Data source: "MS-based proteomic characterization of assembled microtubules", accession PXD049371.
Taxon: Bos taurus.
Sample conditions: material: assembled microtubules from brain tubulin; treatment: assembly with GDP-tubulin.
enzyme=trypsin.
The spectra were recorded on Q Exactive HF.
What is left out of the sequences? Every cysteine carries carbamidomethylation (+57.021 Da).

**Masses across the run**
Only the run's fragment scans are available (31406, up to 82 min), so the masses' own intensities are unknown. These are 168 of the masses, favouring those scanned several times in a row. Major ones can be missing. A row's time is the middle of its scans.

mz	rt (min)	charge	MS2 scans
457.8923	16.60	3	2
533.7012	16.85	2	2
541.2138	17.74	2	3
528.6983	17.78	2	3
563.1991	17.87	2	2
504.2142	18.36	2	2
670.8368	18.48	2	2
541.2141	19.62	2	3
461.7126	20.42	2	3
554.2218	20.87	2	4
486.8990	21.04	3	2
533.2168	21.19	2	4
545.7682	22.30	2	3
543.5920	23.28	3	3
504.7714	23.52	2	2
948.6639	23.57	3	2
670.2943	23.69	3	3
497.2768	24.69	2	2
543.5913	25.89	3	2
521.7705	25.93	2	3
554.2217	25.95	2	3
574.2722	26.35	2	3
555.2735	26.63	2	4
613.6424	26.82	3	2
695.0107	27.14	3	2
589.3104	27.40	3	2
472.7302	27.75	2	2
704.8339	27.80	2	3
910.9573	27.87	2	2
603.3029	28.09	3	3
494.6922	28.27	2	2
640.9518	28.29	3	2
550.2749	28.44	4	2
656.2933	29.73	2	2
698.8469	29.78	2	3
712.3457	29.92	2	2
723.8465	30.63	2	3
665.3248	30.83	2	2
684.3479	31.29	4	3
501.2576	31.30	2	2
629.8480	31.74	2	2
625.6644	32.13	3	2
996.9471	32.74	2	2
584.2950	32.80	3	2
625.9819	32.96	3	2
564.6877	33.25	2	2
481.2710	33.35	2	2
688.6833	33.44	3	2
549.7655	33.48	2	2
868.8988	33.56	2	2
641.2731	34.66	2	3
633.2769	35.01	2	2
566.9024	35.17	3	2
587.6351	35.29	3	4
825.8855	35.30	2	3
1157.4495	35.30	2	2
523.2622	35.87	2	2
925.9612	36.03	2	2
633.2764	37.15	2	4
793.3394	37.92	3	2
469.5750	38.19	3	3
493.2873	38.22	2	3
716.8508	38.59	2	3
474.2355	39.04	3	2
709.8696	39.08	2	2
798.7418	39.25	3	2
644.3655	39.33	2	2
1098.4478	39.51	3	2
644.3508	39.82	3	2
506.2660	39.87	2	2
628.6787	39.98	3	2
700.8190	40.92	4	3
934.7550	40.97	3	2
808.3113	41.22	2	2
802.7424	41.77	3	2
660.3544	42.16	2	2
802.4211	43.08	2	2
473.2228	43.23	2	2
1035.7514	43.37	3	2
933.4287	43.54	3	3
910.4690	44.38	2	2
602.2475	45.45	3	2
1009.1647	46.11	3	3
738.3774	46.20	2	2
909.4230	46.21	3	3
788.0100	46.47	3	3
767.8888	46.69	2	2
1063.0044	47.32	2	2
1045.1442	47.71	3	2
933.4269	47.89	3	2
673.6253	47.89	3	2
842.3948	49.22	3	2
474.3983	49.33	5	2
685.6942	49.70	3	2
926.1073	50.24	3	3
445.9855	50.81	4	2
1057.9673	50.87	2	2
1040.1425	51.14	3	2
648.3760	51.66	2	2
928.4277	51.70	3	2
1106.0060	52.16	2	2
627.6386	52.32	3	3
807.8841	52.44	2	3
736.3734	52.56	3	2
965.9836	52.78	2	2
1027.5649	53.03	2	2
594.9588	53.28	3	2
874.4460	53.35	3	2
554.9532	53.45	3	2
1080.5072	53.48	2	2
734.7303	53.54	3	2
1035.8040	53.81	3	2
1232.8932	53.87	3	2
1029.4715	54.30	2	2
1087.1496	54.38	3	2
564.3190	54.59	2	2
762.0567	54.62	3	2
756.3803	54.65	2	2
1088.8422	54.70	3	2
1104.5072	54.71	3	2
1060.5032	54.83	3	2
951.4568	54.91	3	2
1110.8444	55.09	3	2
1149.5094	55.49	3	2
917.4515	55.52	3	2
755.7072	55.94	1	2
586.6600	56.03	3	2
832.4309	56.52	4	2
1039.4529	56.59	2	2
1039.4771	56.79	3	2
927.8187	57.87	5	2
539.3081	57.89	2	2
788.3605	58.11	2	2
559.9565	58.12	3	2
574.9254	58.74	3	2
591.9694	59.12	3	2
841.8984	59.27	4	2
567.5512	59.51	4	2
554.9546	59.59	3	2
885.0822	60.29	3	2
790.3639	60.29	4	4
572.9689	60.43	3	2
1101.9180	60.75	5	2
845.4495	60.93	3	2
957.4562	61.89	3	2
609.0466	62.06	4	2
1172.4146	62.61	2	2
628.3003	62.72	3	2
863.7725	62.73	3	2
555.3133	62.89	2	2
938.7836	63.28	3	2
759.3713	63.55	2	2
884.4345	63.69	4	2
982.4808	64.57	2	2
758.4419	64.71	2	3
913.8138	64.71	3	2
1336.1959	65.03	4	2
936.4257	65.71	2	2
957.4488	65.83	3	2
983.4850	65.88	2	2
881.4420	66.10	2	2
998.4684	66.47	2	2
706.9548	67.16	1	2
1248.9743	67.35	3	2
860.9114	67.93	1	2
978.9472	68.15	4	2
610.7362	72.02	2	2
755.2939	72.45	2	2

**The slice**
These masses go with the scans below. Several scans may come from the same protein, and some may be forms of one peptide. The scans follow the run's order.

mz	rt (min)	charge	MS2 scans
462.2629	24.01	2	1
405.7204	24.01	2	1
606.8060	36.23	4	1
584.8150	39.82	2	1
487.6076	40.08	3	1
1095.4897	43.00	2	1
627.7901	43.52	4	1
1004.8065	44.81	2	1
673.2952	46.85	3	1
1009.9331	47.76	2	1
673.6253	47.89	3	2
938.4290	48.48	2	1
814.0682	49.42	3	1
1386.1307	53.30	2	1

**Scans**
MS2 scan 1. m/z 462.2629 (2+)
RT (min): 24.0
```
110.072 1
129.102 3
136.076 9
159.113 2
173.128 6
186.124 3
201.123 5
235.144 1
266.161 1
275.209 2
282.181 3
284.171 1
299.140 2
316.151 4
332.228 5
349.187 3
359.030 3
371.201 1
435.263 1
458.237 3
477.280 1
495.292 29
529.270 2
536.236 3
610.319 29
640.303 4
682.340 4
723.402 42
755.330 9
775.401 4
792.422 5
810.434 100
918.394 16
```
Peptide call: LSLDYGKK
Reliability: confident, 99%
Alternative assignments: none close
Fragment ions: y1-H2O = 129.102, immonium Y = 136.076, a2 = 173.128, GK internal = 186.124, b2 = 201.123, y2 = 275.209, SLD internal = 316.151, y3 = 332.228, YGK internal = 349.187, y4-H2O = 477.280, y4 = 495.292, y5 = 610.319, y6 = 723.402, y7-H2O = 792.422, y7 = 810.434

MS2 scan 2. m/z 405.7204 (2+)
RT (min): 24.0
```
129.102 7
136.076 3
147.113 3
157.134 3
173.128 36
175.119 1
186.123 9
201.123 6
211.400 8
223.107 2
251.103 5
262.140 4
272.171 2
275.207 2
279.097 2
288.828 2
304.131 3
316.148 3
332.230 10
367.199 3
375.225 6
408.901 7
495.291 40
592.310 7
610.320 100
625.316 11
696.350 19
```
Against scan 1, this peptide measures about 113.09 Da lighter. Shared peaks include scan 1's y2, y3, y4 and y5.
Peptide call: SLDYGKK
Reliability: confident, 99%
Alternative assignments: none close
Fragment ions: y1-H2O = 129.102, immonium Y = 136.076, y1 = 147.113, a2 = 173.128, GK internal = 186.123, b2 = 201.123, DY-CO internal = 251.103, y2 = 275.207, DY internal = 279.097, b3 = 316.148, y3 = 332.230, y4 = 495.291, y5-H2O = 592.310, y5 = 610.320

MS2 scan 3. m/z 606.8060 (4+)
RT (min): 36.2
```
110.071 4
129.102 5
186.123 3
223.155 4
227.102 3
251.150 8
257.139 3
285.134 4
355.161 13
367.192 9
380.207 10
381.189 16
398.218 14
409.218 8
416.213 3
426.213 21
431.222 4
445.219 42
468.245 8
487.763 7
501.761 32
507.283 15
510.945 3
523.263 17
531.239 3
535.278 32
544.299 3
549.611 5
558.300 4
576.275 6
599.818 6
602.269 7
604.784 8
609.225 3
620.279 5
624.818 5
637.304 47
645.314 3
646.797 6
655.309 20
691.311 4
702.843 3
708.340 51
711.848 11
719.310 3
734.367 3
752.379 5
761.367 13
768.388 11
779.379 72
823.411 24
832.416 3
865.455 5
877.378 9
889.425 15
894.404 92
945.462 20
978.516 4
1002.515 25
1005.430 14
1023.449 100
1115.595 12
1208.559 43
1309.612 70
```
Peptide call: HLFHPEQLITGKEDAANNYAR
Reliability: confident, 99%
Alternative assignments: none close
Fragment ions: immonium H = 110.071, GK internal = 186.123, a2 = 223.155, PE internal = 227.102, b2 = 251.150, FH-CO internal = 257.139, FH internal = 285.134, PEQ internal = 355.161, b3-H2O = 380.207, b6²⁺ = 381.189, b3 = 398.218, y3 = 409.218, TGKE internal = 416.213, b7²⁺ = 445.219, PEQL internal = 468.245, b8²⁺ = 501.761, a4 = 507.283, b13³⁺ = 510.945, y4 = 523.263, b4 = 535.278, b9²⁺ = 558.300, y10²⁺ = 576.275, b10-H2O²⁺ = 599.818, y11²⁺ = 604.784, y5-NH3 = 620.279, y5 = 637.304, y12-NH3²⁺ = 646.797, y12²⁺ = 655.309, y6-NH3 = 691.311, y13-H2O²⁺ = 702.843, y6 = 708.340, y13²⁺ = 711.848, b6 = 761.367, y14²⁺ = 768.388, y7 = 779.379, b14²⁺ = 823.411, y15²⁺ = 832.416, y8-NH3 = 877.378, b7 = 889.425, y8 = 894.404, y17²⁺ = 945.462, b8 = 1002.515, y9-H2O = 1005.430, y9 = 1023.449, b9 = 1115.595, y11 = 1208.559, y12 = 1309.612

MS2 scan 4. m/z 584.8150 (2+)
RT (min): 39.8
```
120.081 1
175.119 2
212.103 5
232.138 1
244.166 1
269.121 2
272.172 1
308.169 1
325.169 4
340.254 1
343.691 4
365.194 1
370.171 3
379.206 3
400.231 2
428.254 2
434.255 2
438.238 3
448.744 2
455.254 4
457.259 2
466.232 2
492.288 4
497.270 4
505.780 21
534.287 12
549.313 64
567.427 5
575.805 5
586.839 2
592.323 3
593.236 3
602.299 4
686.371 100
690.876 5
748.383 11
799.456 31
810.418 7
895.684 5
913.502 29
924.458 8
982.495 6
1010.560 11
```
Peptide call: TGPNLHGLFGR
Reliability: confident, 99%
Alternative assignments: none close
Fragment ions: immonium F = 120.081, y1 = 175.119, PN internal = 212.103, y2 = 232.138, LHG internal = 308.169, y6²⁺ = 343.691, NLH internal = 365.194, b4 = 370.171, y3 = 379.206, y7²⁺ = 400.231, y8-NH3²⁺ = 448.744, y8²⁺ = 457.259, b5-NH3 = 466.232, y4 = 492.288, y9-NH3²⁺ = 497.270, y9²⁺ = 505.780, y10²⁺ = 534.287, y5 = 549.313, precursor-H2O²⁺ = 575.805, b6-H2O = 602.299, y6 = 686.371, y7 = 799.456, y8 = 913.502, y9 = 1010.560

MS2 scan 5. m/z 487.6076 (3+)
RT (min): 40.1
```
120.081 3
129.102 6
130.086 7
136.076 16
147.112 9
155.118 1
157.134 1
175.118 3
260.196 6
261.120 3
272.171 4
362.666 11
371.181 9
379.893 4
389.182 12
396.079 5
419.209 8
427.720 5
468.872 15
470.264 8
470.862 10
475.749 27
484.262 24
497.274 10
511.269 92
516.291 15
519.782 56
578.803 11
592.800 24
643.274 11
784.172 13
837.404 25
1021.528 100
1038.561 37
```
Peptide call: [Delta:H(2)C(2)]-KGEREDLIAYLK
Reliability: probable, 90%
Alternative assignments: none close
Fragment ions: y1-H2O = 129.102, y1-NH3 = 130.086, immonium Y = 136.076, y1 = 147.112, b1 = 155.118, y2 = 260.196, b6-NH3²⁺ = 362.666, b6²⁺ = 371.181, b7-NH3²⁺ = 419.209, b7²⁺ = 427.720, b8-NH3²⁺ = 475.749, b8²⁺ = 484.262, b9-NH3²⁺ = 511.269, b9²⁺ = 519.782, b10-NH3²⁺ = 592.800, b7-NH3 = 837.404, b9-NH3 = 1021.528, b9 = 1038.561

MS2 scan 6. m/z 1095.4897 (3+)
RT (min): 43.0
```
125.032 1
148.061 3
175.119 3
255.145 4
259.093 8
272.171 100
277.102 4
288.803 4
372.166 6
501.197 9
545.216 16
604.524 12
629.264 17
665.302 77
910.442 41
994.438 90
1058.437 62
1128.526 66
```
Peptide call: AYHEQLSVAEITSSCFEPN[Deamidated]SQMVKCDPR
Reliability: possible, 45%
Alternative assignments: AYHEQLSVAEITSSCFEPNSQ[Deamidated]MVKCDPR, unlikely, 10%
Fragment ions (first sequence): y1 = 175.119, y2-NH3 = 255.145, y2 = 272.171, b3 = 372.166, b5 = 629.264, b8-H2O = 910.442, b10 = 1128.526

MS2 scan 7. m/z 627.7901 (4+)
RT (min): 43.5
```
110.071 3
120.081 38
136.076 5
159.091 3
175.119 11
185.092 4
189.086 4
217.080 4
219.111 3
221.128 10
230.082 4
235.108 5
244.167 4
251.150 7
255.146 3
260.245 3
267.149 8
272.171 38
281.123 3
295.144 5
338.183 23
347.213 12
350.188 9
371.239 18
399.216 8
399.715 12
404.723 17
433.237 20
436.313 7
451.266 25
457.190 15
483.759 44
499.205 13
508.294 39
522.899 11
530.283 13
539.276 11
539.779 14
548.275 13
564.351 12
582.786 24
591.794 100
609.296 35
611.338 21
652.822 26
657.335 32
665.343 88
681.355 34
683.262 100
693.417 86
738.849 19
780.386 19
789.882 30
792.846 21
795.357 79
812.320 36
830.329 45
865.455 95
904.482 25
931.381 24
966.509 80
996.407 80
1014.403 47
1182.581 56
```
Peptide call: IHDDDSFTTFFSETGN[Deamidated]GKHVPR
Reliability: confident, 99%
Alternative assignments: none close
Fragment ions: immonium H = 110.071, immonium F = 120.081, y1 = 175.119, SE-CO internal = 189.086, SE internal = 217.080, SF internal = 235.108, b2 = 251.150, y2-NH3 = 255.146, FF-CO internal = 267.149, y2 = 272.171, FF internal = 295.144, a3 = 338.183, y6²⁺ = 347.213, y3 = 371.239, y7²⁺ = 404.723, y8²⁺ = 433.237, b8-H2O²⁺ = 457.190, y9²⁺ = 483.759, y4 = 508.294, y10-H2O²⁺ = 539.276, y10-H2O²⁺ M+1 = 539.779, y10²⁺ = 548.275, y11-H2O²⁺ = 582.786, y11²⁺ = 591.794, y16³⁺ = 609.296, b6 = 683.262, y6 = 693.417, y14-H2O²⁺ = 780.386, b7-H2O = 812.320, b7 = 830.329, y8 = 865.455, b8 = 931.381, y9 = 966.509, b9-H2O = 1014.403, y11 = 1182.581

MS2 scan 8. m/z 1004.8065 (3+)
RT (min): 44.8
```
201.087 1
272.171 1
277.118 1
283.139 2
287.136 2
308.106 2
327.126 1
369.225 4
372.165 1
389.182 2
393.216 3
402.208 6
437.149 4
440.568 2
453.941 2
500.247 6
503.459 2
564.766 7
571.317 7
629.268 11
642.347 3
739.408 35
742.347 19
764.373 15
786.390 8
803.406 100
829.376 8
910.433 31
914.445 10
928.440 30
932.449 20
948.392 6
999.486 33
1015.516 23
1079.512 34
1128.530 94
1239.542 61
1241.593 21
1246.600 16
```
Peptide call: EKAYHEQLSVAEITSSCFEPNSQMVK
Reliability: possible, 60%
Alternative assignments: none close
Fragment ions: AE internal = 201.087, FE internal = 277.118, CF internal = 308.106, AYH internal = 372.165, y7²⁺ = 402.208, CFE internal = 437.149, b8²⁺ = 500.247, y7 = 803.406, y8-H2O = 914.445, y8 = 932.449, b8 = 999.486, y9 = 1079.512, y10 = 1239.542

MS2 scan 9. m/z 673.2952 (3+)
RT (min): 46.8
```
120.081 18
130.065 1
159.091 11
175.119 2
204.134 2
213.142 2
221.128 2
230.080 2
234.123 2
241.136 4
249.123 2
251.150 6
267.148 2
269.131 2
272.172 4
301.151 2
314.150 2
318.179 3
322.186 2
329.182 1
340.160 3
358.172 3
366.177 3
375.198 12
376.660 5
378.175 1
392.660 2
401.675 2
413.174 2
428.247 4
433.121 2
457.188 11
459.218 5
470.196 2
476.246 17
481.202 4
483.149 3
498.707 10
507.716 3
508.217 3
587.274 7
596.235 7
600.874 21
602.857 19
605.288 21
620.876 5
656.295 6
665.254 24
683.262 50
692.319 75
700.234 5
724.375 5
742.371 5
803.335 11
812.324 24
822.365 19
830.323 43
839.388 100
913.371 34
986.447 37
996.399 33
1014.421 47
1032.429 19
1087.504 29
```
Compared with scan 7, the neutral mass is about 490.27 Da lighter. Recurring here: scan 7's b2, b6 and b7. Shifted by that mass: that scan's y8 to 375.198 (y4 here), y9 to 476.246 (y5 here), y11 to 692.319 (y7 here).
Peptide call: IHDDDSFTTFFSETGNGK
Reliability: confident, 99%
Alternative assignments: none close
Fragment ions: immonium F = 120.081, y2 = 204.134, FT-CO internal = 221.128, FT internal = 249.123, b2 = 251.150, y3-NH3 = 301.151, y3 = 318.179, y4-NH3 = 358.172, b3 = 366.177, y4 = 375.198, DDDS internal = 433.121, b8-H2O²⁺ = 457.188, y5-NH3 = 459.218, y5 = 476.246, b4 = 481.202, HDDD internal = 483.149, b9-H2O²⁺ = 507.716, b9-H2O²⁺ M+1 = 508.217, y6-H2O = 587.274, b5 = 596.235, y6 = 605.288, b6-H2O = 665.254, b6 = 683.262, y7 = 692.319, b7-H2O = 812.324, y8-NH3 = 822.365, b7 = 830.323, y8 = 839.388, b8-H2O = 913.371, y9 = 986.447, b9-H2O = 1014.421, b9 = 1032.429, y10 = 1087.504

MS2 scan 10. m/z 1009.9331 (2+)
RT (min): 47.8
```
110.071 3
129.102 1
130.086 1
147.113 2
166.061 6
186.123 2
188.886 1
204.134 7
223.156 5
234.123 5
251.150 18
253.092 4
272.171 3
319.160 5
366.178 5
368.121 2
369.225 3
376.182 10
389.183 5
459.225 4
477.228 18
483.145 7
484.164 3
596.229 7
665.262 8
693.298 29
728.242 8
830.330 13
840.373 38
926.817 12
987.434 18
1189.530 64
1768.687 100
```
Compared with scan 9, the neutral mass is about 0.99 Da heavier. The peaks in common include scan 9's b2, b3, b5, b7 and y2. Moved by the same mass: that scan's y3 to 319.160, y4 to 376.182, y5 to 477.228, y7 to 693.298, y8 to 840.373.
Peptide call: IHDDDSFTTFFSETGN[Deamidated]GK
Reliability: confident, 99%
Alternative assignments: none close
Fragment ions: immonium H = 110.071, y1-H2O = 129.102, y1-NH3 = 130.086, y1 = 147.113, y2-H2O = 186.123, y2 = 204.134, a2 = 223.156, b2 = 251.150, HD internal = 253.092, y3 = 319.160, b3 = 366.178, HDD internal = 368.121, y4 = 376.182, y5-H2O = 459.225, y5 = 477.228, HDDD internal = 483.145, b5 = 596.229, b6-H2O = 665.262, y7 = 693.298, b7 = 830.330, y8 = 840.373, y9 = 987.434, y11 = 1189.530, y16 = 1768.687

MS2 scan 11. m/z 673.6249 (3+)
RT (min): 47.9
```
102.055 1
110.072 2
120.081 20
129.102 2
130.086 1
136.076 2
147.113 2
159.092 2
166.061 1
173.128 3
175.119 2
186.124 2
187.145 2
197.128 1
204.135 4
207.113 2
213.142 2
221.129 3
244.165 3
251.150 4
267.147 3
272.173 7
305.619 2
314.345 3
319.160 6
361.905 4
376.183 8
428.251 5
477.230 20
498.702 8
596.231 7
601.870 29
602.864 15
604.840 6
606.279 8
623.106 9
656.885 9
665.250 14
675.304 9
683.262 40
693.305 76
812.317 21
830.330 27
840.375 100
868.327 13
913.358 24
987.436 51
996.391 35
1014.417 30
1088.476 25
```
Same neutral mass as scan 10, at another charge and at about the same time. Shared peaks include scan 10's y1, y2, y3, y4, y5, y7, y8 and y9.
Peptide call: IHDDDSFTTFFSETGN[Deamidated]GK
Reliability: confident, 99%
Alternative assignments: none close
Fragment ions: immonium E = 102.055, immonium H = 110.072, immonium F = 120.081, y1-H2O = 129.102, y1-NH3 = 130.086, y1 = 147.113, y2-H2O = 186.124, y2 = 204.135, b2 = 251.150, y3 = 319.160, y4 = 376.183, y5 = 477.230, b5 = 596.231, y6 = 606.279, b6-H2O = 665.250, b6 = 683.262, y7 = 693.305, b7-H2O = 812.317, b7 = 830.330, y8 = 840.375, y9 = 987.436, b9-H2O = 1014.417

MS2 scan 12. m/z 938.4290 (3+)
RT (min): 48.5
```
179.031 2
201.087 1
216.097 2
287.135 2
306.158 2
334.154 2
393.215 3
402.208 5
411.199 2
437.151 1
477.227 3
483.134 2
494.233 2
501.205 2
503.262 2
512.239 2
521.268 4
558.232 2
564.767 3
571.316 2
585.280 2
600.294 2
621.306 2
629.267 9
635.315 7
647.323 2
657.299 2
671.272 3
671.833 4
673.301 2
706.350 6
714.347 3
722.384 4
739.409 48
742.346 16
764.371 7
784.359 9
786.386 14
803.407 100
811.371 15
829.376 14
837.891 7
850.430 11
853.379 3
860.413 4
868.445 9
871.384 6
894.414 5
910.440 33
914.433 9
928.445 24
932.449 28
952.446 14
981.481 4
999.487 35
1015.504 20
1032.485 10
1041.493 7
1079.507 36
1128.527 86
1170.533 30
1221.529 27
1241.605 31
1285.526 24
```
Peptide call: no confident match

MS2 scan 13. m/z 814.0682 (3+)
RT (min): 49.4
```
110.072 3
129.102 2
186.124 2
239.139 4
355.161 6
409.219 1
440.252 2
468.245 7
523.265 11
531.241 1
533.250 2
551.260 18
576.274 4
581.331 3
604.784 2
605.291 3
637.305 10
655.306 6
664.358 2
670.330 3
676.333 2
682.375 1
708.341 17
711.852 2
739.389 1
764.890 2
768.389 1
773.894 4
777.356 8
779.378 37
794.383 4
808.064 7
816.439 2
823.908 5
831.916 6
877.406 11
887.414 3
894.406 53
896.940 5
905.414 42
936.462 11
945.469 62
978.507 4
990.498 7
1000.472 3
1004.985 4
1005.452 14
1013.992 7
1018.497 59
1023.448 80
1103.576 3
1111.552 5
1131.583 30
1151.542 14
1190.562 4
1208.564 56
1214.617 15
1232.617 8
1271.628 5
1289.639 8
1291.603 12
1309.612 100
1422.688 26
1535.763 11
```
Compared with scan 3, this peptide measures about 15.99 Da heavier. Recurring here: scan 3's y10²⁺, y11, y11²⁺, y12, y12²⁺, y13²⁺, y14²⁺ and y17²⁺. Moved by the same mass: scan 3's b6 to 777.356, b7 to 905.414, b8 to 1018.497, b9 to 1131.583.
Peptide call: H[Oxidation]LFHPEQLITGKEDAANNYAR
Reliability: possible, 55%
Alternative assignments: HLFH[Oxidation]PEQLITGKEDAANNYAR, unlikely, 15%
Fragment ions (first sequence): immonium H = 110.072, GK internal = 186.124, PEQ internal = 355.161, y3 = 409.219, PEQL internal = 468.245, y4 = 523.265, y10²⁺ = 576.274, PEQLI internal = 581.331, y11²⁺ = 604.784, y5 = 637.305, y12²⁺ = 655.306, y18³⁺ = 676.333, PEQLIT internal = 682.375, y6 = 708.341, y13²⁺ = 711.852, b13-H2O²⁺ = 764.890, y14²⁺ = 768.389, b13²⁺ = 773.894, b6 = 777.356, y7 = 779.378, precursor-H2O³⁺ = 808.064, y15-NH3²⁺ = 823.908, b7-H2O = 887.414, y8 = 894.406, y16²⁺ = 896.940, b7 = 905.414, y17-H2O²⁺ = 936.462, y17²⁺ = 945.469, y18-H2O²⁺ = 1004.985, y9-H2O = 1005.452, y18²⁺ = 1013.992, b8 = 1018.497, y9 = 1023.448, b9 = 1131.583, y10 = 1151.542, y11-H2O = 1190.562, y11 = 1208.564, b10-H2O = 1214.617, b11-H2O = 1271.628, b11 = 1289.639, y12-H2O = 1291.603, y12 = 1309.612, y13 = 1422.688, y14 = 1535.763

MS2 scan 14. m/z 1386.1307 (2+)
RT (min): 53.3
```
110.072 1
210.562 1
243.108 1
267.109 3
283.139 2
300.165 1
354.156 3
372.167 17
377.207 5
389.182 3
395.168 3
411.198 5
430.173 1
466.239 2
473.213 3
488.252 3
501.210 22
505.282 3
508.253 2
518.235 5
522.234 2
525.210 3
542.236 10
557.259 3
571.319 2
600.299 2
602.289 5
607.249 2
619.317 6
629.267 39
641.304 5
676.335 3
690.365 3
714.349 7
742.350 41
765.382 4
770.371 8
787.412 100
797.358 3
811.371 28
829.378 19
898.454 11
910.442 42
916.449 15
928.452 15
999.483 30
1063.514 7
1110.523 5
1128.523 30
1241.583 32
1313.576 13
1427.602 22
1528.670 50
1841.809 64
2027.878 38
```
Peptide call: AYHEQLSVAEITSSCFEPNSQM[Oxidation]VK
Reliability: likely, 80%
Alternative assignments: AYHEQLSVAEITSSCFEP[Oxidation]NSQMVK, unlikely, 10%
Fragment ions (first sequence): immonium H = 110.072, b3-H2O = 354.156, b3 = 372.167, HEQ internal = 395.168, YHE internal = 430.173, a4 = 473.213, b4 = 501.210, HEQL internal = 508.253, b5 = 629.267, b6 = 742.350, b7-H2O = 811.371, b7 = 829.378, b8-H2O = 910.442, b8 = 928.452, b9 = 999.483, b10-H2O = 1110.523, b10 = 1128.523

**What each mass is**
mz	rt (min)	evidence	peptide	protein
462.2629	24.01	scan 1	LSLDYGKK	TUBA8
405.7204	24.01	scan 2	SLDYGKK	TUBA8
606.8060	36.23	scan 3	HLFHPEQLITGKEDAANNYAR	TUBA8
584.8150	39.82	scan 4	TGPNLHGLFGR	CYCS
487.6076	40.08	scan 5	[Delta:H(2)C(2)]-KGEREDLIAYLK	CYCS
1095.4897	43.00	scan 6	AYHEQLSVAEITSSCFEPN[Deamidated]SQMVKCDPR (only a guess)	TUBA8, if the peptide is right
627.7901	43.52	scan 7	IHDDDSFTTFFSETGN[Deamidated]GKHVPR	TUBA8
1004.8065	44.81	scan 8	EKAYHEQLSVAEITSSCFEPNSQMVK (uncertain)	TUBA8, if the peptide is right
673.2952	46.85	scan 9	IHDDDSFTTFFSETGNGK	TUBA8
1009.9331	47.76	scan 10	IHDDDSFTTFFSETGN[Deamidated]GK	TUBA8
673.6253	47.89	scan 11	IHDDDSFTTFFSETGN[Deamidated]GK	TUBA8
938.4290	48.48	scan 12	no label	-
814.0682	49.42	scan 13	H[Oxidation]LFHPEQLITGKEDAANNYAR (uncertain)	TUBA8, if the peptide is right
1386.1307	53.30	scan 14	AYHEQLSVAEITSSCFEPNSQM[Oxidation]VK (site uncertain)	TUBA8

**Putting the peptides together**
- Scans 1, 2, 3, 7, 9, 10, 11 and 14: 6 peptides of Tubulin alpha-8 chain (TUBA8, Q2HJB8). These scans cover residues 43-64, 85-105, 157-164 and 281-304 of its 449 residues. Scans 6, 8 and 13 may belong here too.
- Scans 4 and 5: 2 peptides of Cytochrome c (CYCS, P62894). These scans cover residues 29-39 and 89-100 of its 105 residues.